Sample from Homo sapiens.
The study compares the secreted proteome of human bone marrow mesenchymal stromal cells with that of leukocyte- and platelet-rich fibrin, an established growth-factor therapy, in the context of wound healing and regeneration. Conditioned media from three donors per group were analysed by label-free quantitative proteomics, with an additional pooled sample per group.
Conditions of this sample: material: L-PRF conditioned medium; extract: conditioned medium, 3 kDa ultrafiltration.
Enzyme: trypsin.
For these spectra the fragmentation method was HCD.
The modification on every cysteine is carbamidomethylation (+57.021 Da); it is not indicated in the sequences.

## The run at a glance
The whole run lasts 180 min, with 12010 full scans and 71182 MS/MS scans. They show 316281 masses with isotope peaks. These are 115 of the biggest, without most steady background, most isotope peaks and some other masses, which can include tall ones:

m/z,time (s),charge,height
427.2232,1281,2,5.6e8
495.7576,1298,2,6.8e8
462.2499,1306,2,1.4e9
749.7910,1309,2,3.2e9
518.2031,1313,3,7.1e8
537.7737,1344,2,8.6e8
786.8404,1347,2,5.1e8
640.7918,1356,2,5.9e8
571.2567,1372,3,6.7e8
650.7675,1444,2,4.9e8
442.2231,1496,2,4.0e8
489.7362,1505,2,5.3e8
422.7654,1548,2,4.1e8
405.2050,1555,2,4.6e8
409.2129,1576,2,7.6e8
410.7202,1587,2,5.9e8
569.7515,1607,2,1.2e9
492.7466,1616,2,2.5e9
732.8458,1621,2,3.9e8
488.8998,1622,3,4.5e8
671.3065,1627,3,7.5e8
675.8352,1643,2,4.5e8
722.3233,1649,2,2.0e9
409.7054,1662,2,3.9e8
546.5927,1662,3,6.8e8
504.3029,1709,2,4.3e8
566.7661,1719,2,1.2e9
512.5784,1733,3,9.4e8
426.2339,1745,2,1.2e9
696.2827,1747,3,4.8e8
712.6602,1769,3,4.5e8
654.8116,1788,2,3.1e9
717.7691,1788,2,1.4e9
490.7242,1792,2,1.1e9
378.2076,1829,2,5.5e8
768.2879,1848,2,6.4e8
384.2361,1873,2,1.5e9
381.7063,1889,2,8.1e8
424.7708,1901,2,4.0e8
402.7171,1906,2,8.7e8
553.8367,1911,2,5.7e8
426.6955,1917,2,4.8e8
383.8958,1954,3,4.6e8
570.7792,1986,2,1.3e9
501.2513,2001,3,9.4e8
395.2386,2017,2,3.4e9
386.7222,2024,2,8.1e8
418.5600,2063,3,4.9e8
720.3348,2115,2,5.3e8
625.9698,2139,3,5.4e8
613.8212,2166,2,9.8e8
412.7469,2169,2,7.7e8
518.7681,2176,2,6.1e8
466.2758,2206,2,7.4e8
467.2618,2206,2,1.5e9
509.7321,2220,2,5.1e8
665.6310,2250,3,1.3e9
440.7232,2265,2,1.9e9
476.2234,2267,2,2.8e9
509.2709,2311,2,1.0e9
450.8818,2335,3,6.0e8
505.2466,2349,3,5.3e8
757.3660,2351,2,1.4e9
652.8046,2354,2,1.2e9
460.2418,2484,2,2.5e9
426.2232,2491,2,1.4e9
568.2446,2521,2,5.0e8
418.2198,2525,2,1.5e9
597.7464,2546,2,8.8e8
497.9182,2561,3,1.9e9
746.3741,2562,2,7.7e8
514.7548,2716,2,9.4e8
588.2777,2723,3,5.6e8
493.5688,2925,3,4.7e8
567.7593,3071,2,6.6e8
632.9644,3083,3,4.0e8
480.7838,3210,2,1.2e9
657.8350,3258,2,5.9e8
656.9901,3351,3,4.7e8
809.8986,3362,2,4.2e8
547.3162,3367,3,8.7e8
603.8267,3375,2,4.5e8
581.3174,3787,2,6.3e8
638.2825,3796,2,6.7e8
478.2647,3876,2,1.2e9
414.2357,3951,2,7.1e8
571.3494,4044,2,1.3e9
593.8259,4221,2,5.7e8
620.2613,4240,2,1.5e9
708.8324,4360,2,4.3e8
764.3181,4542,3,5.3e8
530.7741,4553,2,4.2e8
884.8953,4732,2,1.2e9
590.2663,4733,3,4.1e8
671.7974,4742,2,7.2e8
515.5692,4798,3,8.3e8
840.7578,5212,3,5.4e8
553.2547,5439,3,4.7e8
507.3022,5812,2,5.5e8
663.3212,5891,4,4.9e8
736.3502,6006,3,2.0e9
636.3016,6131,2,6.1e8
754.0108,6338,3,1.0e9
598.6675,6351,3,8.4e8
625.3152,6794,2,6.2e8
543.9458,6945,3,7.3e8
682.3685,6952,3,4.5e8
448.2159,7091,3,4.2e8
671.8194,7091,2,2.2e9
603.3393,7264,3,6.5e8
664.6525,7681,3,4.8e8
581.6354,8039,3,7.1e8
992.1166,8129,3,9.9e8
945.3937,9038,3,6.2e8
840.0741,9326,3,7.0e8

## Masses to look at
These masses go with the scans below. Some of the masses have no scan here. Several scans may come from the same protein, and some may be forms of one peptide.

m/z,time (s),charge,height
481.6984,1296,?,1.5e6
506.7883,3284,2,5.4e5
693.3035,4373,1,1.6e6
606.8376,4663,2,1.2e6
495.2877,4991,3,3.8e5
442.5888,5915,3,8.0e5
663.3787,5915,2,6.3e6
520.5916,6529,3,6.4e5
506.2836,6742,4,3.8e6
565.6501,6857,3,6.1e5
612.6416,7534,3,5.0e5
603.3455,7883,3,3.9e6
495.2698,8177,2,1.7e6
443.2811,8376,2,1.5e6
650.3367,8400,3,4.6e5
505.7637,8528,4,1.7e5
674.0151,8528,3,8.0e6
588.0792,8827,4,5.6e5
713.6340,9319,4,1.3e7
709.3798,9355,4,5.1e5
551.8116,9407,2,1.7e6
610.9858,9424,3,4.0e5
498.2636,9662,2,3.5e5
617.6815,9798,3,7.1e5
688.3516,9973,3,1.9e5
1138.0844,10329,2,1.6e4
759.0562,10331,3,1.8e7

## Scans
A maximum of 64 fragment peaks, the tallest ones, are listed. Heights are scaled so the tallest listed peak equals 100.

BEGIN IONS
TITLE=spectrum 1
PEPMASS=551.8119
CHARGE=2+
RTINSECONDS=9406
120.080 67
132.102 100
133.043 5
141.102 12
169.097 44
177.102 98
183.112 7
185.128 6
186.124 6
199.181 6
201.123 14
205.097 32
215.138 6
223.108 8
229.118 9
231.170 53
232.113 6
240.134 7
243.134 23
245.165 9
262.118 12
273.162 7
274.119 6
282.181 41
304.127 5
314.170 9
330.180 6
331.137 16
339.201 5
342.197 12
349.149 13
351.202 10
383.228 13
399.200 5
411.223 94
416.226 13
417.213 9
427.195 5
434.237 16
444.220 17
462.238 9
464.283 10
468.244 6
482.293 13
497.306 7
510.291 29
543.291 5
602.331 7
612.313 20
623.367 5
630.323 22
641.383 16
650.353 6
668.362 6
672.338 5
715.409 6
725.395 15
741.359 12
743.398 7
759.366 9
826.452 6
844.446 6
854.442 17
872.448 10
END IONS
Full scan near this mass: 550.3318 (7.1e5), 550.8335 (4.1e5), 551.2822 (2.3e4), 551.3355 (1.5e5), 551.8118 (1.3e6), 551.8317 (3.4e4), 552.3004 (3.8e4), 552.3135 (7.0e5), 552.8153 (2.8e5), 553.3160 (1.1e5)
Best hit: GFGSLPALEVL
Assignment confidence: 0.99
Next best: none found
Source protein: Ras suppressor protein 1 (RSU1, Q15404)
Peaks accounted for: y1 = 132.102, y2 = 231.170, y6 = 641.383, b2 = 205.097, b3 = 262.118, b4 = 349.149, b5 = 462.238, b7 = 630.323, b9 = 872.448, b4-H2O = 331.137, b5-H2O = 444.220, b7-H2O = 612.313, b8-H2O = 725.395, b9-H2O = 854.442, a2 = 177.102, a5 = 434.237, a7 = 602.331, p-NH3++ = 543.291, int. PA-CO = 141.102, int. PA = 169.097, int. SL-H2O = 183.112, int. AL = 185.128, int. SL = 201.123, int. LE-CO = 215.138, int. EV = 229.118, int. LE = 243.134, int. LPA = 282.181, int. ALE = 314.170, int. PALE = 411.223, int. PALEV = 510.291, imm. F = 120.080

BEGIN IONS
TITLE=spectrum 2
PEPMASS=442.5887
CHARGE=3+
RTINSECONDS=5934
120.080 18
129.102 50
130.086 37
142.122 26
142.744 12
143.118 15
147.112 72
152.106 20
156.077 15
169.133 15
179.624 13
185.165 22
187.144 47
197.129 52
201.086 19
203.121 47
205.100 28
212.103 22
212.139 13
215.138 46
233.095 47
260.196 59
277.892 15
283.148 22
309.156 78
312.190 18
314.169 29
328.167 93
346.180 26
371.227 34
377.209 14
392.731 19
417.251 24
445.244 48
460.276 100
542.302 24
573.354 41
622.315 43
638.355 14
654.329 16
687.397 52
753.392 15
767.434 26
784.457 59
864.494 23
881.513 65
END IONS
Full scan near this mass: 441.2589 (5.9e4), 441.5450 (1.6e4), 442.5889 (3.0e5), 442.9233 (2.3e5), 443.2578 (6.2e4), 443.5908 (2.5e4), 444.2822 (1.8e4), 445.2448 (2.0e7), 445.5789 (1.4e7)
Best hit: LTMVPPNIAELK
Assignment confidence: 0.99
Next best: none found
Source protein: Ras suppressor protein 1 (RSU1, Q15404)
Peaks accounted for: y1 = 147.112, y2 = 260.196, y4 = 460.276, y5 = 573.354, y6 = 687.397, y7 = 784.457, y7++ = 392.731, y8 = 881.513, b2 = 215.138, b3 = 346.180, b4 = 445.244, b5 = 542.302, b7 = 753.392, y1-H2O = 129.102, y1-NH3 = 130.086, y3-H2O = 371.227, y7-NH3 = 767.434, y8-NH3 = 864.494, b2-H2O = 197.129, b3-H2O = 328.167, a2 = 187.144, a4 = 417.251, int. AE = 201.086, int. TM-CO = 205.100, int. PN = 212.103, int. TM = 233.095, int. PPN = 309.156, int. IAE = 314.169, int. PPNIAE = 622.315

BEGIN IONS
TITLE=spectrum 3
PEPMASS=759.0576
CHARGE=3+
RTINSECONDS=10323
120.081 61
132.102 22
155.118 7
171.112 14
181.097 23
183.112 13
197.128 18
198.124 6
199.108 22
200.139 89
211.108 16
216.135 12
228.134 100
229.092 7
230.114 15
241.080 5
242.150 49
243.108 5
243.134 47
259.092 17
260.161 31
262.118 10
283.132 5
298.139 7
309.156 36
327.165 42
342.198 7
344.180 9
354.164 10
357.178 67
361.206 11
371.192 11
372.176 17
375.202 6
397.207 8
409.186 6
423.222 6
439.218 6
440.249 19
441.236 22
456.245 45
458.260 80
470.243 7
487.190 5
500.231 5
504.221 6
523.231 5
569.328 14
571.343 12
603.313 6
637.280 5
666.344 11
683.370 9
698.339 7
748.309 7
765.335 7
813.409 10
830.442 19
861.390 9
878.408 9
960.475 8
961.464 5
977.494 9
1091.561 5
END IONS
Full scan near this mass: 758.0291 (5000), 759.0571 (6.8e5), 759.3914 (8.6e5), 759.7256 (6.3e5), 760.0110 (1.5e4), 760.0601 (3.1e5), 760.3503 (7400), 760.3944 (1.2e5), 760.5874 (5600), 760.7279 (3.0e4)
Best hit: NLEVLNFFNNQIEELPTQI
Assignment confidence: 0.99
Next best: none found
Source protein: Ras suppressor protein 1 (RSU1, Q15404)
Peaks accounted for: y1 = 132.102, y2 = 260.161, y3 = 361.206, y4 = 458.260, y5 = 571.343, b2 = 228.134, b3 = 357.178, b4 = 456.245, b5 = 569.328, b6 = 683.370, b7 = 830.442, b8 = 977.494, b9 = 1091.561, y2-H2O = 242.150, y2-NH3 = 243.134, y3-NH3 = 344.180, y4-H2O = 440.249, y4-NH3 = 441.236, b2-NH3 = 211.108, b4-NH3 = 439.218, b6-NH3 = 666.344, b7-NH3 = 813.409, b8-NH3 = 960.475, a2 = 200.139, int. PT-CO = 171.112, int. PT-H2O = 181.097, int. PT = 199.108, int. NN = 229.092, int. TQ = 230.114, int. EE-H2O = 241.080, int. NQ = 243.108, int. EE = 259.092, int. NF = 262.118, int. PTQ-H2O = 309.156, int. PTQ = 327.165, int. IEE-H2O = 354.164, int. QIE = 371.192, int. IEE = 372.176, int. LNF = 375.202, int. NFF = 409.186, int. QIEE = 500.231, int. FNNQ = 504.221, int. NFFN = 523.231, imm. F = 120.081

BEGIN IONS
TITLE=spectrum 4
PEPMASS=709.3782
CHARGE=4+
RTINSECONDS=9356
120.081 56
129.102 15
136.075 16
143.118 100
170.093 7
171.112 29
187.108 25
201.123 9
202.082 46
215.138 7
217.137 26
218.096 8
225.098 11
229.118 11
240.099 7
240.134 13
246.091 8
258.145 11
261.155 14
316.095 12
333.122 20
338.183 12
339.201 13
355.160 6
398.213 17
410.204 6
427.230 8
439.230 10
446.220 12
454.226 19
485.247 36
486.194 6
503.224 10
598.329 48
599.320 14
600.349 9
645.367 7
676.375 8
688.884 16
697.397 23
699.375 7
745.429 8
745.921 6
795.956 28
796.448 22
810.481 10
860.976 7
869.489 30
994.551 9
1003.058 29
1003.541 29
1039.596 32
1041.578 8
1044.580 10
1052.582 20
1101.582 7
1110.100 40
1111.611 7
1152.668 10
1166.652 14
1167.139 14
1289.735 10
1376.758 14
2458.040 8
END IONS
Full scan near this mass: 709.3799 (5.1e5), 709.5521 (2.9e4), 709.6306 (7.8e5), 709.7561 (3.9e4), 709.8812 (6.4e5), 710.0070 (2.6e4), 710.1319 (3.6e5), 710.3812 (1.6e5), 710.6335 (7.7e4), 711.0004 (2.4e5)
Best hit: GISNMLDVN[Ammonia-loss]GLFTLSHITQLVLSHNK
Assignment confidence: 0.70
Next best: something else (0.30)
Source protein: Ras suppressor protein 1 (RSU1, Q15404), if the peptide is right
Peaks accounted for: y2 = 261.155, y3 = 398.213, y4 = 485.247, y5 = 598.329, y6 = 697.397, y7 = 810.481, y9 = 1039.596, y10 = 1152.668, y11 = 1289.735, y11++ = 645.367, y12 = 1376.758, y12++ = 688.884, y13++ = 745.429, y14++ = 795.956, y15++ = 869.489, y18++ = 1003.058, y19++ = 1052.582, y20++ = 1110.100, y21++ = 1166.652, b2 = 171.112, b3 = 258.145, b5 = 503.224, y1-H2O = 129.102, y15-NH3++ = 860.976, y20-NH3++ = 1101.582, b3-H2O = 240.134, b4-NH3 = 355.160, b5-NH3 = 486.194, a2 = 143.118, int. IS = 201.123, int. SN = 202.082, int. TL = 215.138, int. NM-CO = 218.096, int. SH = 225.098, int. LD = 229.118, int. NM = 246.091, int. SNM = 333.122, int. LSH = 338.183, int. TLSH = 439.230, imm. F = 120.081

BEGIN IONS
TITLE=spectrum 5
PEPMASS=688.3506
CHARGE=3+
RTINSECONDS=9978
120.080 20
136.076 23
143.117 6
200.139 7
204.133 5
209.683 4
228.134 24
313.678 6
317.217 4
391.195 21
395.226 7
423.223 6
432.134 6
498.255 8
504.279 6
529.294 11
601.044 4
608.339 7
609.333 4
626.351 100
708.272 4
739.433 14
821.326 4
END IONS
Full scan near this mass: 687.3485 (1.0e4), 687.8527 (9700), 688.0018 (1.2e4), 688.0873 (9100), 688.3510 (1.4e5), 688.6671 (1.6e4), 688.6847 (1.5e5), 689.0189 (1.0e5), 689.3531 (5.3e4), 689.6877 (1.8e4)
Best hit: [Carbamyl]-ALYLSDNDFEILPPDIGK
Assignment confidence: 0.40
Next best: something else (0.60)
Source protein: Ras suppressor protein 1 (RSU1, Q15404), if the peptide is right
Peaks accounted for: y2 = 204.133, y3 = 317.217, y5 = 529.294, y6 = 626.351, y6++ = 313.678, y7 = 739.433, b2 = 228.134, b3 = 391.195, b4 = 504.279, y6-H2O = 608.339, a2 = 200.139, int. LPPD = 423.223, int. SDND = 432.134, imm. F = 120.080, imm. Y = 136.076

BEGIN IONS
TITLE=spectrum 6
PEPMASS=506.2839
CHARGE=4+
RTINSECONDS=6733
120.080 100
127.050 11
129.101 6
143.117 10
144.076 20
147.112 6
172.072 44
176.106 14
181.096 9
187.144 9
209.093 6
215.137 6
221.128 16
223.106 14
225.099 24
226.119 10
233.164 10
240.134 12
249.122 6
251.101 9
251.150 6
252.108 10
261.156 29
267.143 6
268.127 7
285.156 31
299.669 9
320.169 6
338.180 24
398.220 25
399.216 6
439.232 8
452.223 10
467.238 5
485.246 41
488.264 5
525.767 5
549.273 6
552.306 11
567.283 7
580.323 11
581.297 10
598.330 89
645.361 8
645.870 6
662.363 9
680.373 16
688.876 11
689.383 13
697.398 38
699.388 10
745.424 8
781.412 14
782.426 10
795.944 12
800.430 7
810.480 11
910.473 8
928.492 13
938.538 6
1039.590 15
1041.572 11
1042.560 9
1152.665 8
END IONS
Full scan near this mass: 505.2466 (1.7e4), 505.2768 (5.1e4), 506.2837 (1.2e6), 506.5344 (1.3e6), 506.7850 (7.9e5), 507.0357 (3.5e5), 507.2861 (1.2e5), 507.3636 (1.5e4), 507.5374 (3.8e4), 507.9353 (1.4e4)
Best hit: NGLFTLSHITQLVLSHNK
Assignment confidence: 0.99
Next best: none found
Source protein: Ras suppressor protein 1 (RSU1, Q15404)
Peaks accounted for: y1 = 147.112, y2 = 261.156, y4 = 485.246, y5 = 598.330, y5++ = 299.669, y6 = 697.398, y7 = 810.480, y8 = 938.538, y9 = 1039.590, y10 = 1152.665, y11++ = 645.361, y12++ = 688.876, y13++ = 745.424, y14++ = 795.944, b2 = 172.072, b3 = 285.156, y1-H2O = 129.101, y4-H2O = 467.238, y5-H2O = 580.323, y5-NH3 = 581.297, y6-NH3 = 680.373, b3-H2O = 267.143, b3-NH3 = 268.127, a2 = 144.076, int. TL-CO = 187.144, int. TL = 215.137, int. FT-CO = 221.128, int. SH = 225.099, int. FT = 249.122, int. HI = 251.150, int. HN = 252.108, int. LSH-H2O = 320.169, int. LSH = 338.180, int. TLSH = 439.232, int. LSHN = 452.223, imm. F = 120.080, y12++ isotope = 689.383

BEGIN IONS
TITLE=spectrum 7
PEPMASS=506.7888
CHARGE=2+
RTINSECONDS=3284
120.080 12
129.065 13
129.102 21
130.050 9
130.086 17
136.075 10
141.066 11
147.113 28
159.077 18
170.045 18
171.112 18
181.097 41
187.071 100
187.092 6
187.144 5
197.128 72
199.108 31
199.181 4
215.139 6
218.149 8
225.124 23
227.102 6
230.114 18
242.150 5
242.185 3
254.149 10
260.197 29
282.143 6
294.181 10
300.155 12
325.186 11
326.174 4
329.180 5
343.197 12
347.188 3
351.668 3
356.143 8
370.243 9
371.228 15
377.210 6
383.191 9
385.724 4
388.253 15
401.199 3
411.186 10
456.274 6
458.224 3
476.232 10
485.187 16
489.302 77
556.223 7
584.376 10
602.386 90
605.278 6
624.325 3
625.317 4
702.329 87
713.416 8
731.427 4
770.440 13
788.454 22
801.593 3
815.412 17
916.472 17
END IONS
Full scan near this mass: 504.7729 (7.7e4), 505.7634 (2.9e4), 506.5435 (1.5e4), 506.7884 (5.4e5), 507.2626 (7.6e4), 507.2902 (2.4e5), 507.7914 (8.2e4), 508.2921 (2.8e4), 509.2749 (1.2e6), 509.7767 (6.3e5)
Best hit: [Glu->pyro-Glu]-EIGELTQLK
Assignment confidence: 0.75
Next best: something else (0.25)
Source protein: Ras suppressor protein 1 (RSU1, Q15404), if the peptide is right
Peaks accounted for: y1 = 147.113, y2 = 260.197, y3 = 388.253, y4 = 489.302, y5 = 602.386, y6 = 731.427, y7 = 788.454, b2 = 225.124, b3 = 282.143, b4 = 411.186, b6 = 625.317, y1-H2O = 129.102, y1-NH3 = 130.086, y2-H2O = 242.185, y3-H2O = 370.243, y3-NH3 = 371.228, y5-H2O = 584.376, y6-H2O = 713.416, y7-H2O = 770.440, y7-H2O++ = 385.724, a2 = 197.128, a3 = 254.149, a4 = 383.191, int. GE-CO = 159.077, int. IG = 171.112, int. GE = 187.071, int. LT-CO = 187.144, int. LT = 215.139, int. TQ = 230.114, int. QL = 242.150, int. IGE = 300.155, int. LTQ-H2O = 325.186, int. LTQ = 343.197

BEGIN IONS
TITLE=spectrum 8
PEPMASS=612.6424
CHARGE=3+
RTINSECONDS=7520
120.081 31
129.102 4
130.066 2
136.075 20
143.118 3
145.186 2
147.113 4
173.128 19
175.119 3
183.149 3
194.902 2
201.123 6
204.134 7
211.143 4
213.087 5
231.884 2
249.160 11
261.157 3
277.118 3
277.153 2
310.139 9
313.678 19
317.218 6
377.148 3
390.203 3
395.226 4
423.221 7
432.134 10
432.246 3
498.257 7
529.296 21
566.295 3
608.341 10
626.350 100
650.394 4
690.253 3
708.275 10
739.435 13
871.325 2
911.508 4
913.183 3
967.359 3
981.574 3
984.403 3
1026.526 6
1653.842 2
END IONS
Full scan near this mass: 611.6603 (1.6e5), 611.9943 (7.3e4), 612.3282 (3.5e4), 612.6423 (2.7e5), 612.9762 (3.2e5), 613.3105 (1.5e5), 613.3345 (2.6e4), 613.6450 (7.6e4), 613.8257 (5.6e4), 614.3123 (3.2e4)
Best hit: YLSDNDFEILPPDIGK
Assignment confidence: 0.99
Next best: none found
Source protein: Ras suppressor protein 1 (RSU1, Q15404)
Peaks accounted for: y1 = 147.113, y2 = 204.134, y3 = 317.218, y4 = 432.246, y5 = 529.296, y6 = 626.350, y6++ = 313.678, y7 = 739.435, b2 = 277.153, b6 = 708.275, b8 = 984.403, y1-H2O = 129.102, y6-H2O = 608.341, b8-NH3 = 967.359, a2 = 249.160, int. LS-CO = 173.128, int. LP-CO = 183.149, int. LS = 201.123, int. LP = 211.143, int. PD = 213.087, int. FE = 277.118, int. PPD = 310.139, int. NDF = 377.148, int. FEI = 390.203, int. LPPD = 423.221, int. SDND = 432.134, imm. F = 120.081, imm. Y = 136.075

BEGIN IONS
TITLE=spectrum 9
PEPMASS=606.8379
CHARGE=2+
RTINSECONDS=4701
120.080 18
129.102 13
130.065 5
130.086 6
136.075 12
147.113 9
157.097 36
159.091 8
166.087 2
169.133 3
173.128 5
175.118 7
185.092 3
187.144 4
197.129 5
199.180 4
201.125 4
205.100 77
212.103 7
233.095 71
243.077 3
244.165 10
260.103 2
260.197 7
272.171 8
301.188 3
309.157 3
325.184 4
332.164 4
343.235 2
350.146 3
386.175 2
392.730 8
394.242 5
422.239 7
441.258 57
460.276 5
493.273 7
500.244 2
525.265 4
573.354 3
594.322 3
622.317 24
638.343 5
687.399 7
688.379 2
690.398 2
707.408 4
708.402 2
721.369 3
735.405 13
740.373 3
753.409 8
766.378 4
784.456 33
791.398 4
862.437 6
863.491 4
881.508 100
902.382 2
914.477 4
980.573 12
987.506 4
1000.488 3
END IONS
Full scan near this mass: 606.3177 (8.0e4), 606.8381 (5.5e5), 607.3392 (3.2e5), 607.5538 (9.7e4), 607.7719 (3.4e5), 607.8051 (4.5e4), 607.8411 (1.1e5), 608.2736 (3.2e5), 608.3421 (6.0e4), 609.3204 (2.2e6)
Relative to scan 2, this peptide measures about 113.08 Da lighter. Recurring here: that scan's y1, y2, y4, y5, y6, y7, y7++ and y8. Shifted by that mass: scan 2's b3 to 233.095 (b2 here), b4 to 332.164 (b3 here).
Best hit: TMVPPNIAELK
Assignment confidence: 0.99
Next best: none found
Source protein: Ras suppressor protein 1 (RSU1, Q15404)
Peaks accounted for: y1 = 147.113, y2 = 260.197, y4 = 460.276, y5 = 573.354, y6 = 687.399, y7 = 784.456, y7++ = 392.730, y8 = 881.508, y8++ = 441.258, y9 = 980.573, b2 = 233.095, b3 = 332.164, y1-H2O = 129.102, y1-NH3 = 130.086, y8-H2O = 863.491, a2 = 205.100, int. VP-CO = 169.133, int. VP = 197.129, int. PN = 212.103, int. PPN = 309.157, int. PNI = 325.184, int. PPNI = 422.239, int. PPNIA = 493.273, int. PNIAE = 525.265, int. PPNIAE = 622.317

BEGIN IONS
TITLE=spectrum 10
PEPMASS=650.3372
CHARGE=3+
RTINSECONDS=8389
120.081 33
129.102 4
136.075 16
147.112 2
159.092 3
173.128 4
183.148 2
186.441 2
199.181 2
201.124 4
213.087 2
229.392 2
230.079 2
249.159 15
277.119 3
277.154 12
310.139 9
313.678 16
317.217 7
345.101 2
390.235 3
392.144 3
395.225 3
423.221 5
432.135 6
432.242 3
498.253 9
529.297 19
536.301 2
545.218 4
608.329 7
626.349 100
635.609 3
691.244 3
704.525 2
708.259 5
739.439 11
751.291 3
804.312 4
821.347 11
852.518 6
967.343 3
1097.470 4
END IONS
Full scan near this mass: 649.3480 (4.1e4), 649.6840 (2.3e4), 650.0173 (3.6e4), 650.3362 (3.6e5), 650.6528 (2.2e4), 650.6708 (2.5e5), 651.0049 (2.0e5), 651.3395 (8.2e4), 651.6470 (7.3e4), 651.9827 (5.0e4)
Relative to scan 8, this peptide measures about 113.08 Da heavier. Recurring here: scan 8's y1, y3, y4, y5, y6, y6++ and y7. Shifted by that mass: that scan's b2 to 390.235 (b3 here), b8 to 1097.470 (b9 here).
Best hit: LYLSDNDFEILPPDIGK
Assignment confidence: 0.99
Next best: none found
Source protein: Ras suppressor protein 1 (RSU1, Q15404)
Peaks accounted for: y1 = 147.112, y3 = 317.217, y4 = 432.242, y5 = 529.297, y6 = 626.349, y6++ = 313.678, y7 = 739.439, y8 = 852.518, b2 = 277.154, b3 = 390.235, b9 = 1097.470, y1-H2O = 129.102, y6-H2O = 608.329, a2 = 249.159, int. LS-CO = 173.128, int. LS = 201.124, int. PD = 213.087, int. FE = 277.119, int. PPD = 310.139, int. DND = 345.101, int. DFE = 392.144, int. LPPD = 423.221, int. SDND = 432.135, imm. F = 120.081, imm. Y = 136.075

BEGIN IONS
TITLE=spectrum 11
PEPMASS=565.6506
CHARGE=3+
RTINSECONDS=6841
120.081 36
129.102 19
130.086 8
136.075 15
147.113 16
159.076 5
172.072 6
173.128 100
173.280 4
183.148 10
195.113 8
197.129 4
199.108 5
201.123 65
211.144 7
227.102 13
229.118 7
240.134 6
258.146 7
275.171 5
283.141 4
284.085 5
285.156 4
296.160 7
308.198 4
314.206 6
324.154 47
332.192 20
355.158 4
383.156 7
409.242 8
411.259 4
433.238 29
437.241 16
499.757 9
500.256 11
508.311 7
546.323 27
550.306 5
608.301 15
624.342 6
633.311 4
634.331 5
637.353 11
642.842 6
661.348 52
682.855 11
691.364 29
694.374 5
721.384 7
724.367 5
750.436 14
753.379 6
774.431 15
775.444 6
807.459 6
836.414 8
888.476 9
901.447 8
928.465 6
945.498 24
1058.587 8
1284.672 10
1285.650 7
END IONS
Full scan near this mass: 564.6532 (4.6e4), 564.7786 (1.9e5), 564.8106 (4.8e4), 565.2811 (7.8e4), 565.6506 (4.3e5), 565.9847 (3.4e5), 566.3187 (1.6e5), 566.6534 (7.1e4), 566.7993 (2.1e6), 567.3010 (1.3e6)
Best hit: TVLPPELGNLDLTGQK
Assignment confidence: 0.99
Next best: none found
Source protein: Ras suppressor protein 1 (RSU1, Q15404)
Peaks accounted for: y1 = 147.113, y2 = 275.171, y3 = 332.192, y4 = 433.238, y5 = 546.323, y6 = 661.348, y7 = 774.431, y8 = 888.476, y9 = 945.498, y10 = 1058.587, y12 = 1284.672, y12++ = 642.842, y13++ = 691.364, b2 = 201.123, b3 = 314.206, b4 = 411.259, b5 = 508.311, b6 = 637.353, b7 = 750.436, b8 = 807.459, y1-H2O = 129.102, y1-NH3 = 130.086, y2-NH3 = 258.146, y9-NH3 = 928.465, y12-NH3++ = 634.331, y13-NH3++ = 682.855, a2 = 173.128, int. TG = 159.076, int. GN = 172.072, int. LP-CO = 183.148, int. PP = 195.113, int. PE-CO = 199.108, int. LP = 211.144, int. PE = 227.102, int. LD = 229.118, int. LGN = 285.156, int. LPP = 308.198, int. PPE = 324.154, int. LPPE = 437.241, int. PPELGN = 608.301

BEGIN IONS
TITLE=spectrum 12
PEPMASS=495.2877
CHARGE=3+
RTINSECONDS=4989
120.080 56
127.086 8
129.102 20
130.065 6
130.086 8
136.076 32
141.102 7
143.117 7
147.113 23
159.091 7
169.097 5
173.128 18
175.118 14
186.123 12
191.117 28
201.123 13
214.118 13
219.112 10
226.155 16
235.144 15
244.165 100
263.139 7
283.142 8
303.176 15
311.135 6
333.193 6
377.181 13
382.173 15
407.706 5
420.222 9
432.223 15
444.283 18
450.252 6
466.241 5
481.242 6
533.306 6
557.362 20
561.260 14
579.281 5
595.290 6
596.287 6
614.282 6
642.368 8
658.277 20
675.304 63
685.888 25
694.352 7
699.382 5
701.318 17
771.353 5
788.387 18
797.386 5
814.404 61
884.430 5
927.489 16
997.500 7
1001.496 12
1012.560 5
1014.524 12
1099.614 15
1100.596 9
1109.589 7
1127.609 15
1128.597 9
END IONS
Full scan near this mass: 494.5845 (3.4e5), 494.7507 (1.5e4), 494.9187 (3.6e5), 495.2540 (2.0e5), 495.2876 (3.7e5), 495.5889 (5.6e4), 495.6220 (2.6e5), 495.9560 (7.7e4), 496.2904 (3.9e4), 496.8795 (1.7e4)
Best hit: LSLRDNDLISLPK
Assignment confidence: 0.99
Next best: none found
Source protein: Ras suppressor protein 1 (RSU1, Q15404)
Peaks accounted for: y1 = 147.113, y2 = 244.165, y4 = 444.283, y5 = 557.362, y11++ = 642.368, y12++ = 685.888, b2 = 201.123, b6 = 699.382, b7 = 814.404, b7++ = 407.706, b8 = 927.489, b10 = 1127.609, y1-H2O = 129.102, y1-NH3 = 130.086, y2-H2O = 226.155, b7-NH3 = 797.386, b10-H2O = 1109.589, a2 = 173.128, a10 = 1099.614

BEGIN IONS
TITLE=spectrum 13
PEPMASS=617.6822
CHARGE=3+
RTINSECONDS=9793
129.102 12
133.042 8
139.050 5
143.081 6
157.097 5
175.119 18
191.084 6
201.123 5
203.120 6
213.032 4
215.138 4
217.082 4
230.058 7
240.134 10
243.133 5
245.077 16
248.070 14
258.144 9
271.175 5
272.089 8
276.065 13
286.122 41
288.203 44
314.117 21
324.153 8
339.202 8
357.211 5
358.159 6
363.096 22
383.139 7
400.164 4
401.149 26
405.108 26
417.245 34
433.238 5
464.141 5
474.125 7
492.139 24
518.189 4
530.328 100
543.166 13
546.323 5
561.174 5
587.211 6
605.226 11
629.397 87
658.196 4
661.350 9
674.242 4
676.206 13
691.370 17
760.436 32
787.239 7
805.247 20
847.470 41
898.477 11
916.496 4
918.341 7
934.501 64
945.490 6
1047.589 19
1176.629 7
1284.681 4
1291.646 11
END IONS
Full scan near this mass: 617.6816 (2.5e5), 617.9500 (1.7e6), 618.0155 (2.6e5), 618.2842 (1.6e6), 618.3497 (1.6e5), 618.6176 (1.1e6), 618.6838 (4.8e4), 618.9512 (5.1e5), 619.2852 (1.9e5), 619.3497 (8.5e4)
Best hit: [Carbamyl]-LTVLPPELGNLDLTGQK
Assignment confidence: 0.40
Next best: something else (0.60)
Source protein: Ras suppressor protein 1 (RSU1, Q15404), if the peptide is right
Peaks accounted for: y4 = 433.238, y5 = 546.323, y6 = 661.350, y9 = 945.490, y12 = 1284.681, y13++ = 691.370, b1 = 157.097, b2 = 258.144, b3 = 357.211, b2-H2O = 240.134, b3-H2O = 339.202, a1 = 129.102

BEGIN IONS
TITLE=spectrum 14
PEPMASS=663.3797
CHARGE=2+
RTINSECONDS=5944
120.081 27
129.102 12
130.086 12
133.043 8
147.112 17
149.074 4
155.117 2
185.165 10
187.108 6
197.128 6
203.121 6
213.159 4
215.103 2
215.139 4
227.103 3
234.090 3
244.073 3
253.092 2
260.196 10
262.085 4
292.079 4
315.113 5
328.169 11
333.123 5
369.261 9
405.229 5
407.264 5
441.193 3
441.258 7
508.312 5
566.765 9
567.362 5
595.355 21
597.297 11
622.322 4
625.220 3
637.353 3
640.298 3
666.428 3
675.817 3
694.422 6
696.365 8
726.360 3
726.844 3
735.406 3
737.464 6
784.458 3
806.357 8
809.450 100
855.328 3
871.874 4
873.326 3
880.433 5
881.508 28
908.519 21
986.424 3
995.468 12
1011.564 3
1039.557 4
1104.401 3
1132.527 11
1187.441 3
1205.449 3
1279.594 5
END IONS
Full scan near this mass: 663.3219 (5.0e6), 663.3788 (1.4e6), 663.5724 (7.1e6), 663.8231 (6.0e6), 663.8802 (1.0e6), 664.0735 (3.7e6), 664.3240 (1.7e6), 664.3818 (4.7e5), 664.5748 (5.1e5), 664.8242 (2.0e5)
The same neutral mass as scan 2, in a different charge state and at about the same time. The peaks in common include that scan's b2, y1, y2, y7 and y8.
Best hit: LTMVPPNIAELK
Assignment confidence: 0.90
Next best: none found
Source protein: Ras suppressor protein 1 (RSU1, Q15404)
Peaks accounted for: y1 = 147.112, y2 = 260.196, y7 = 784.458, y8 = 881.508, y8++ = 441.258, b2 = 215.139, y1-H2O = 129.102, y1-NH3 = 130.086, b2-H2O = 197.128, b3-H2O = 328.169
Further peaks fit a co-eluting peptide: LVRPEVDVMCTAFHDNEETFLK [z=4] - b2 = 213.159, b3 = 369.261, y3 = 407.264, y4 = 508.312, b5 = 595.355, y5 = 637.353, b6 = 694.422, b7 = 809.450, b8 = 908.519, y8 = 995.468, b9 = 1039.557, y9 = 1132.527, y10 = 1279.594

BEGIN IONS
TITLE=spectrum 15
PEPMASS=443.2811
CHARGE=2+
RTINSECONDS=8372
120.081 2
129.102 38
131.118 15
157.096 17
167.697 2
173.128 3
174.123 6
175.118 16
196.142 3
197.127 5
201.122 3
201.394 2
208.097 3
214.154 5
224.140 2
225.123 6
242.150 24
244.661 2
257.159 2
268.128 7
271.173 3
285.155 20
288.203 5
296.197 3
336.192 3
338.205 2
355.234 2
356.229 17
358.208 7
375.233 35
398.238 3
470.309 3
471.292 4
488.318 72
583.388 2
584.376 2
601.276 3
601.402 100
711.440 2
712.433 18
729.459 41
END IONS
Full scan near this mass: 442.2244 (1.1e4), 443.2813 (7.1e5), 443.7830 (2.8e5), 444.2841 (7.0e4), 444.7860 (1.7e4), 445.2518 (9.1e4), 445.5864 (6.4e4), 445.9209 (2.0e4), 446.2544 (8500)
Best hit: [Carbamyl]-LQILSLR
Assignment confidence: 0.85
Next best: something else (0.15)
Source protein: Ras suppressor protein 1 (RSU1, Q15404)
Peaks accounted for: y1 = 175.118, y2 = 288.203, y3 = 375.233, y4 = 488.318, y4++ = 244.661, y5 = 601.402, y6 = 729.459, b1 = 157.096, b2 = 285.155, b3 = 398.238, b6 = 711.440, y2-NH3 = 271.173, y3-NH3 = 358.208, y4-H2O = 470.309, y4-NH3 = 471.292, y5-H2O = 583.388, y5-NH3 = 584.376, y6-NH3 = 712.433, y6-H2O++ = 356.229, b2-NH3 = 268.128, a1 = 129.102, a2 = 257.159, int. LS-CO = 173.128, int. LS = 201.122, int. QI-CO = 214.154, int. QI = 242.150, int. QIL = 355.234

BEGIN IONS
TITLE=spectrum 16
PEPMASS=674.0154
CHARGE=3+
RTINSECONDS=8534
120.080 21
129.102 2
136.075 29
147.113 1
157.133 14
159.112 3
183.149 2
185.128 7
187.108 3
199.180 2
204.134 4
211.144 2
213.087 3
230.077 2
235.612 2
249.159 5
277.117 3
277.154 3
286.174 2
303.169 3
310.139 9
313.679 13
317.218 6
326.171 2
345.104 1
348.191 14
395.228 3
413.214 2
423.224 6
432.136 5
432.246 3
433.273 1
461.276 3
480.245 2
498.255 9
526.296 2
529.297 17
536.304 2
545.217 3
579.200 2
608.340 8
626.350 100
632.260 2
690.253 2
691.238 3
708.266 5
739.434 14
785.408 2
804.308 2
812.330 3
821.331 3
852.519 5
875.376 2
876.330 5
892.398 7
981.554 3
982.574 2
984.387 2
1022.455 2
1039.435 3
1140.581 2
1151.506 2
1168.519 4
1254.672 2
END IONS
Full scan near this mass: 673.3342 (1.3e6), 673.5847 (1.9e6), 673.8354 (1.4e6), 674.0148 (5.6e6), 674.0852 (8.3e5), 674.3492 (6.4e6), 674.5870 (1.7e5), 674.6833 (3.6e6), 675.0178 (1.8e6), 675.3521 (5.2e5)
Compared with scan 10, this peptide measures about 71.03 Da heavier. Shared peaks include scan 10's y1, y3, y4, y5, y6, y6++, y7 and y8. Moved by the same mass: scan 10's b2 to 348.191 (b3 here), b3 to 461.276 (b4 here), b9 to 1168.519 (b10 here).
Best hit: ALYLSDNDFEILPPDIGK
Assignment confidence: 0.99
Next best: none found
Source protein: Ras suppressor protein 1 (RSU1, Q15404)
Peaks accounted for: y1 = 147.113, y2 = 204.134, y3 = 317.218, y3++ = 159.112, y4 = 432.246, y5 = 529.297, y6 = 626.350, y6++ = 313.679, y7 = 739.434, y8 = 852.519, y9 = 981.554, b2 = 185.128, b3 = 348.191, b4 = 461.276, b8 = 892.398, b10 = 1168.519, y1-H2O = 129.102, y2-NH3 = 187.108, y6-H2O = 608.340, b8-NH3 = 875.376, a2 = 157.133, int. LP-CO = 183.149, int. LP = 211.144, int. PD = 213.087, int. DN = 230.077, int. LY-CO = 249.159, int. FE = 277.117, int. LY = 277.154, int. PPD = 310.139, int. PDI = 326.171, int. DND = 345.104, int. LPPD = 423.224, int. SDND = 432.136, int. PPDIG = 480.245, imm. F = 120.080, imm. Y = 136.075
Further peaks fit a co-eluting peptide: RM[Oxidation]PCAEDYLSVVLNQLCVLHEK [z=4] - y3 = 413.214, y4 = 526.296, b5 = 632.260, b7 = 876.330, y9 = 1140.581

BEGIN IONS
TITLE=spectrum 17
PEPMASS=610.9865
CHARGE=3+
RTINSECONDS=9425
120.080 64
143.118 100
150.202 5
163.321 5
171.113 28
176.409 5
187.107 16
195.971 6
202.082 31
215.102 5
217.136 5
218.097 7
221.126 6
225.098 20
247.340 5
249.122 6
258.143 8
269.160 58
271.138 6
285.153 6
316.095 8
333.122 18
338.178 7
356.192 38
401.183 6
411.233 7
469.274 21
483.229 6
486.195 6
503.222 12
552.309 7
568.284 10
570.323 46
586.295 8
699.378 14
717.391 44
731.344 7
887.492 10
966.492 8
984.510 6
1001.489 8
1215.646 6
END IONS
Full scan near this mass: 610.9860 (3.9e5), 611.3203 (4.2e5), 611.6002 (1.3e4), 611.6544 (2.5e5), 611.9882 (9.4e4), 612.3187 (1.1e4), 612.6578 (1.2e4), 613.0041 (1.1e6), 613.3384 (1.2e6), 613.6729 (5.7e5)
Best hit: GISNMLDVNGLFTLSHI
Assignment confidence: 0.99
Next best: none found
Source protein: Ras suppressor protein 1 (RSU1, Q15404)
Peaks accounted for: y2 = 269.160, y3 = 356.192, y4 = 469.274, y5 = 570.323, y6 = 717.391, y8 = 887.492, y11 = 1215.646, b2 = 171.113, b3 = 258.143, b5 = 503.222, b7 = 731.344, b10 = 1001.489, y3-H2O = 338.178, y5-H2O = 552.309, y6-H2O = 699.378, y9-NH3 = 984.510, b5-NH3 = 486.195, a2 = 143.118, int. DV-CO = 187.107, int. SN = 202.082, int. DV = 215.102, int. FT-CO = 221.126, int. SH = 225.098, int. FT = 249.122, int. VNG = 271.138, int. NGL = 285.153, int. SNM = 333.122, imm. F = 120.080

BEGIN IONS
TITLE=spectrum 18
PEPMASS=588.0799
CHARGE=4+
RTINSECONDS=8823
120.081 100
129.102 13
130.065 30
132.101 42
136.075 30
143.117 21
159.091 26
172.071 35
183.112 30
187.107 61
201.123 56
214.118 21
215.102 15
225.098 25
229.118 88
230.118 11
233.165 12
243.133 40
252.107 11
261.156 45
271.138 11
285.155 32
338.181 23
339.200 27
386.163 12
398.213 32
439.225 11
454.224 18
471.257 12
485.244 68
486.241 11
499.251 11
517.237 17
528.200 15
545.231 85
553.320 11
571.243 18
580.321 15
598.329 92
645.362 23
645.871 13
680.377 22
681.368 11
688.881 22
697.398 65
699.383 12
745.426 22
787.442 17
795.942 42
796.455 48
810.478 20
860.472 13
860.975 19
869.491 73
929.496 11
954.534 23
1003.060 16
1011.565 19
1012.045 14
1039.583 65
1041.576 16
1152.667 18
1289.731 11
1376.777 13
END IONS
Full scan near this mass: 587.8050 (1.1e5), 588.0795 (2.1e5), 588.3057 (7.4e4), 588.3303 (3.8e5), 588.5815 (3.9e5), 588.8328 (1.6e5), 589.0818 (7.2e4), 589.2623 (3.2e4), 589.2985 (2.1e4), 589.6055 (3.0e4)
Relative to scan 6, the neutral mass is about 327.18 Da heavier. The peaks in common include that scan's y6, y7, y9, y10, y11++, y12++, y13++ and y14++. Shifted by that mass: scan 6's b2 to 499.251 (b5 here).
Best hit: LDVNGLFTLSHITQLVLSHNK
Assignment confidence: 0.99
Next best: none found
Source protein: Ras suppressor protein 1 (RSU1, Q15404)
Peaks accounted for: y2 = 261.156, y3 = 398.213, y4 = 485.244, y5 = 598.329, y6 = 697.398, y7 = 810.478, y9 = 1039.583, y10 = 1152.667, y11 = 1289.731, y11++ = 645.362, y12 = 1376.777, y12++ = 688.881, y13++ = 745.426, y14++ = 795.942, y15++ = 869.491, y17++ = 954.534, y18++ = 1011.565, b2 = 229.118, b5 = 499.251, y1-H2O = 129.102, y5-H2O = 580.321, y6-NH3 = 680.377, y14-NH3++ = 787.442, y15-H2O++ = 860.472, y15-NH3++ = 860.975, y18-NH3++ = 1003.060, a2 = 201.123, a5 = 471.257, int. NG = 172.071, int. DV-CO = 187.107, int. VN = 214.118, int. DV = 215.102, int. SH = 225.098, int. HN = 252.107, int. VNG = 271.138, int. NGL = 285.155, int. LSH = 338.181, int. DVNG = 386.163, int. TLSH = 439.225, imm. F = 120.081

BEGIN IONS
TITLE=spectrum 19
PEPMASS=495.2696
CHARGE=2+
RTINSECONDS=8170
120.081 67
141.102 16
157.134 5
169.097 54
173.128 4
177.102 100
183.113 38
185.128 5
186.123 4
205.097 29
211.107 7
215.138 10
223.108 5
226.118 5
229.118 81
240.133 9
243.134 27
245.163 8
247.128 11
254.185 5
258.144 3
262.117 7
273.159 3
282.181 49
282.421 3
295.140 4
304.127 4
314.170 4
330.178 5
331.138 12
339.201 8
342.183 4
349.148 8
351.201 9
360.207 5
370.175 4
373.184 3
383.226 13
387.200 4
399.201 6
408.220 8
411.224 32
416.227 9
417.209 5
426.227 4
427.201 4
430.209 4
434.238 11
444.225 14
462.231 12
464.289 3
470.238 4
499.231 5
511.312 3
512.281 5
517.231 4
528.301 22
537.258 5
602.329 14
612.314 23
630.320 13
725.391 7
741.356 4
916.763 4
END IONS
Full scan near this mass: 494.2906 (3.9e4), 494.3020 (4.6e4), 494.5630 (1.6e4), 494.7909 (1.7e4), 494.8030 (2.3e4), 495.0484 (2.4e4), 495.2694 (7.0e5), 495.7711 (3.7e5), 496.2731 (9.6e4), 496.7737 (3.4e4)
Compared with scan 1, the neutral mass is about 113.08 Da lighter. The peaks in common include that scan's b2, b3, b4, b5 and b7. Shifted by that mass: that scan's y6 to 528.301 (y5 here).
Best hit: GFGSLPALEV
Assignment confidence: 0.99
Next best: none found
Source protein: Ras suppressor protein 1 (RSU1, Q15404)
Peaks accounted for: y2 = 247.128, y3 = 360.207, y5 = 528.301, b2 = 205.097, b3 = 262.117, b4 = 349.148, b5 = 462.231, b7 = 630.320, y2-H2O = 229.118, b4-H2O = 331.138, b5-H2O = 444.225, b7-H2O = 612.314, b8-H2O = 725.391, a2 = 177.102, a5 = 434.238, a7 = 602.329, int. PA-CO = 141.102, int. AL-CO = 157.134, int. PA = 169.097, int. AL = 185.128, int. LE-CO = 215.138, int. GSL-H2O = 240.133, int. LE = 243.134, int. GSL = 258.144, int. LPA = 282.181, int. ALE = 314.170, int. PALE = 411.224, imm. F = 120.081

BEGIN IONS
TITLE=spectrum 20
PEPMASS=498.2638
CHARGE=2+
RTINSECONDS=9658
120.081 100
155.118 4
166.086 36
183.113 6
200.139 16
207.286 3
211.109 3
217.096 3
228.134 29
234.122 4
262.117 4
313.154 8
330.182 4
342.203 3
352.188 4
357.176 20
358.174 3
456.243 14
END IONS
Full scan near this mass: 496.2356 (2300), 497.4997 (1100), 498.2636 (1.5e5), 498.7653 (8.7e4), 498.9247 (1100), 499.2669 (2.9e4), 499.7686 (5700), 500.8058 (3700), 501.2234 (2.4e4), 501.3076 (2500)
Relative to scan 3, this peptide measures about 1279.64 Da lighter. The peaks in common include that scan's b2, b3 and b4.
Best hit: NLEVLNFF
Assignment confidence: 0.99
Next best: none found
Source protein: Ras suppressor protein 1 (RSU1, Q15404)
Peaks accounted for: y1 = 166.086, y2 = 313.154, b2 = 228.134, b3 = 357.176, b4 = 456.243, b2-NH3 = 211.109, a2 = 200.139, int. NF-CO = 234.122, int. NF = 262.117, int. LEV = 342.203, imm. F = 120.081

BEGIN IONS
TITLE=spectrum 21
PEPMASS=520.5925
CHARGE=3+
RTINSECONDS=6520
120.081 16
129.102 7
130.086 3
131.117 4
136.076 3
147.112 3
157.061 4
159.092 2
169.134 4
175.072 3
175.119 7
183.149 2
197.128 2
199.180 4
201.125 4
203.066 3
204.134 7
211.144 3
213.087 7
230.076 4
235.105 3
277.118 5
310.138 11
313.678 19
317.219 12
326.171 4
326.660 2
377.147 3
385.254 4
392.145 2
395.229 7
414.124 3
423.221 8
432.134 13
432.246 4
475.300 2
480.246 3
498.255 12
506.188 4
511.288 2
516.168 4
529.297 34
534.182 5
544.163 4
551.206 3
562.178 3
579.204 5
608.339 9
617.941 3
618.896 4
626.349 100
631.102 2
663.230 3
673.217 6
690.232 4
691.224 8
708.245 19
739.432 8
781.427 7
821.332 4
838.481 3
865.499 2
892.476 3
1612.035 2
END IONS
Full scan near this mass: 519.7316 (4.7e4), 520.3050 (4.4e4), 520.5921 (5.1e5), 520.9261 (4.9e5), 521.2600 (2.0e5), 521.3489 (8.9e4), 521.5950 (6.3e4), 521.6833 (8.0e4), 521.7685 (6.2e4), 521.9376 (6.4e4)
Relative to scan 8, this peptide measures about 276.15 Da lighter. Shared peaks include scan 8's y1, y2, y3, y4, y5, y6, y6++ and y7. Moved by the same mass: scan 8's b6 to 432.134 (b4 here), b8 to 708.245 (b6 here).
Best hit: SDNDFEILPPDIGK
Assignment confidence: 0.99
Next best: none found
Source protein: Ras suppressor protein 1 (RSU1, Q15404)
Peaks accounted for: y1 = 147.112, y2 = 204.134, y3 = 317.219, y4 = 432.246, y5 = 529.297, y6 = 626.349, y6++ = 313.678, y7 = 739.432, b2 = 203.066, b4 = 432.134, b5 = 579.204, b6 = 708.245, b7 = 821.332, y1-H2O = 129.102, y1-NH3 = 130.086, y5-H2O = 511.288, y6-H2O = 608.339, b4-H2O = 414.124, b5-NH3 = 562.178, b6-H2O = 690.232, b6-NH3 = 691.224, a2 = 175.072, a5 = 551.206, int. LP-CO = 183.149, int. LP = 211.144, int. PD = 213.087, int. DN = 230.076, int. FE = 277.118, int. PPD = 310.138, int. PDI = 326.171, int. NDF = 377.147, int. DFE = 392.145, int. LPPD = 423.221, int. PPDIG = 480.246, int. NDFE = 506.188, imm. F = 120.081

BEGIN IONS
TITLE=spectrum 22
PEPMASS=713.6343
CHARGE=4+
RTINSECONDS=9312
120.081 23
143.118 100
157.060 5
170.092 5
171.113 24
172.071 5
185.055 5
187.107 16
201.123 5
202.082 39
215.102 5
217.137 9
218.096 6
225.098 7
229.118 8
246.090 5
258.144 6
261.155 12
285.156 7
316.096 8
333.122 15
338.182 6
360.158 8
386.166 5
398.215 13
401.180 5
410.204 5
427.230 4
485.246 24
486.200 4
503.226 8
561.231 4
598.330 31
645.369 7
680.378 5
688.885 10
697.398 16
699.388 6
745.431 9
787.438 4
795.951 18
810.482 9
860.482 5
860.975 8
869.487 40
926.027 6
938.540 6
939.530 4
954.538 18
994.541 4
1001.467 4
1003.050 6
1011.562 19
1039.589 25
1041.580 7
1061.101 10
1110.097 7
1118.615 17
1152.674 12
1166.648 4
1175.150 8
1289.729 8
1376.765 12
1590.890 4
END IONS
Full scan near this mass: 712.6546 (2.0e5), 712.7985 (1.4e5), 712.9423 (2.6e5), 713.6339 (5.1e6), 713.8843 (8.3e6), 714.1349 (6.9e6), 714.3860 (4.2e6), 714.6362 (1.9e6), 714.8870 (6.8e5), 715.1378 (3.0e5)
Relative to scan 18, this peptide measures about 502.22 Da heavier. The peaks in common include that scan's y11++, y12, y12++, y13++, y14++, y15++, y17++ and y18++. Shifted by that mass: that scan's b5 to 1001.467 (b10 here).
Best hit: GISNMLDVNGLFTLSHITQLVLSHNK
Assignment confidence: 0.99
Next best: none found
Source protein: Ras suppressor protein 1 (RSU1, Q15404)
Peaks accounted for: y2 = 261.155, y3 = 398.215, y4 = 485.246, y5 = 598.330, y6 = 697.398, y7 = 810.482, y8 = 938.540, y9 = 1039.589, y10 = 1152.674, y11 = 1289.729, y11++ = 645.369, y12 = 1376.765, y12++ = 688.885, y13++ = 745.431, y14 = 1590.890, y14++ = 795.951, y15++ = 869.487, y16++ = 926.027, y17++ = 954.538, y18++ = 1011.562, y19++ = 1061.101, y20++ = 1118.615, y21++ = 1175.150, b2 = 171.113, b3 = 258.144, b5 = 503.226, b10 = 1001.467, y6-NH3 = 680.378, y14-NH3++ = 787.438, y15-H2O++ = 860.482, y15-NH3++ = 860.975, y18-NH3++ = 1003.050, y20-NH3++ = 1110.097, b5-NH3 = 486.200, a2 = 143.118, int. NG = 172.071, int. DV-CO = 187.107, int. IS = 201.123, int. SN = 202.082, int. DV = 215.102, int. NM-CO = 218.096, int. SH = 225.098, int. LD = 229.118, int. NM = 246.090, int. NGL = 285.156, int. SNM = 333.122, int. LSH = 338.182, int. MLD = 360.158, int. DVNG = 386.166, imm. F = 120.081

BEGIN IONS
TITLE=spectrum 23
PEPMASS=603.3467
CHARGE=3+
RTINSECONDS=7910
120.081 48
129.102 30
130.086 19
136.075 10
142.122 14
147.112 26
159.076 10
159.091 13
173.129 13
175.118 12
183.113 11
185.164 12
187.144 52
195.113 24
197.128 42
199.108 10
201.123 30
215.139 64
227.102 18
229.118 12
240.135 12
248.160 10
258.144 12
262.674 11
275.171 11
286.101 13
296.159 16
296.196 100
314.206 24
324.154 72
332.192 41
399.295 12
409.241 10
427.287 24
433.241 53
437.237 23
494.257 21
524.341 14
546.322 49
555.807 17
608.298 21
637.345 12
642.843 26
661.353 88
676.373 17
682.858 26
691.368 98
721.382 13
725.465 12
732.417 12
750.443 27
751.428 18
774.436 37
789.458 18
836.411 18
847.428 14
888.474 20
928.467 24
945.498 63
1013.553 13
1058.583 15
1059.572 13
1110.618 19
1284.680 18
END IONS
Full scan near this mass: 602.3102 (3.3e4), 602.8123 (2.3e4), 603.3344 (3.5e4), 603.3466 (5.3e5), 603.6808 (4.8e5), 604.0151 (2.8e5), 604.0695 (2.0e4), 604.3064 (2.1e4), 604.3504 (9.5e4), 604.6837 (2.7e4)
Compared with scan 11, this peptide measures about 113.09 Da heavier. The peaks in common include that scan's y6, y7, y8, y9, y10, y12, y12++ and y13++. Moved by the same mass: scan 11's b2 to 314.206 (b3 here), b3 to 427.287 (b4 here), b4 to 524.341 (b5 here), b6 to 750.443 (b7 here).
Best hit: LTVLPPELGNLDLTGQK
Assignment confidence: 0.99
Next best: none found
Source protein: Ras suppressor protein 1 (RSU1, Q15404)
Peaks accounted for: y1 = 147.112, y2 = 275.171, y3 = 332.192, y4 = 433.241, y5 = 546.322, y6 = 661.353, y7 = 774.436, y8 = 888.474, y9 = 945.498, y10 = 1058.583, y12 = 1284.680, y12++ = 642.843, y13++ = 691.368, b2 = 215.139, b3 = 314.206, b4 = 427.287, b5 = 524.341, b7 = 750.443, y1-H2O = 129.102, y1-NH3 = 130.086, y2-NH3 = 258.144, y9-NH3 = 928.467, y13-NH3++ = 682.858, b2-H2O = 197.128, b3-H2O = 296.196, b7-H2O = 732.417, a2 = 187.144, a4 = 399.295, int. TG = 159.076, int. TV-CO = 173.129, int. TV-H2O = 183.113, int. PP = 195.113, int. PE-CO = 199.108, int. TV = 201.123, int. PE = 227.102, int. LD = 229.118, int. PPE = 324.154, int. LPPE = 437.237, int. PPELG = 494.257

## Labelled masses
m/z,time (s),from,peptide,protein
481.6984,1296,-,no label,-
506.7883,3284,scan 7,[Glu->pyro-Glu]-EIGELTQLK (uncertain),"RSU1, if the peptide is right"
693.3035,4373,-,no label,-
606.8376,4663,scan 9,TMVPPNIAELK,RSU1
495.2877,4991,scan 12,LSLRDNDLISLPK,RSU1
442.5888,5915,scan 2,LTMVPPNIAELK,RSU1
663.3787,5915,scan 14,LTMVPPNIAELK,RSU1
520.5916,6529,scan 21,SDNDFEILPPDIGK,RSU1
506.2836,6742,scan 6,NGLFTLSHITQLVLSHNK,RSU1
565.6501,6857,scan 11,TVLPPELGNLDLTGQK,RSU1
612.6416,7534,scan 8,YLSDNDFEILPPDIGK,RSU1
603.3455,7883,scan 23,LTVLPPELGNLDLTGQK,RSU1
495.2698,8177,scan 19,GFGSLPALEV,RSU1
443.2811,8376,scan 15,[Carbamyl]-LQILSLR,RSU1
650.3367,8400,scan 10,LYLSDNDFEILPPDIGK,RSU1
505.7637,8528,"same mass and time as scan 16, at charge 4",ALYLSDNDFEILPPDIGK,RSU1
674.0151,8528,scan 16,ALYLSDNDFEILPPDIGK,RSU1
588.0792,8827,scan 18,LDVNGLFTLSHITQLVLSHNK,RSU1
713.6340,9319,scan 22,GISNMLDVNGLFTLSHITQLVLSHNK,RSU1
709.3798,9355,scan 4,GISNMLDVN[Ammonia-loss]GLFTLSHITQLVLSHNK (uncertain),"RSU1, if the peptide is right"
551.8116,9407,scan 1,GFGSLPALEVL,RSU1
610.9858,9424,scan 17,GISNMLDVNGLFTLSHI,RSU1
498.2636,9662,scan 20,NLEVLNFF,RSU1
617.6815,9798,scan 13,[Carbamyl]-LTVLPPELGNLDLTGQK (only a guess),"RSU1, if the peptide is right"
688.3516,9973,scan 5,[Carbamyl]-ALYLSDNDFEILPPDIGK (only a guess),"RSU1, if the peptide is right"
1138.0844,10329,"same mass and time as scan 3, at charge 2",NLEVLNFFNNQIEELPTQI,RSU1
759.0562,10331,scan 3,NLEVLNFFNNQIEELPTQI,RSU1

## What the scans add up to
- Scans 1, 2, 3, 6, 8, 9, 10, 11, 12, 14, 15, 16, 17, 18, 19, 20, 21, 22 and 23: 18 peptides of Ras suppressor protein 1 (RSU1, Q15404). These scans cover residues 26-82, 104-114, 138-155, 159-174 and 192-208 of its 277 residues. Scans 4, 5, 7 and 13 may belong here too.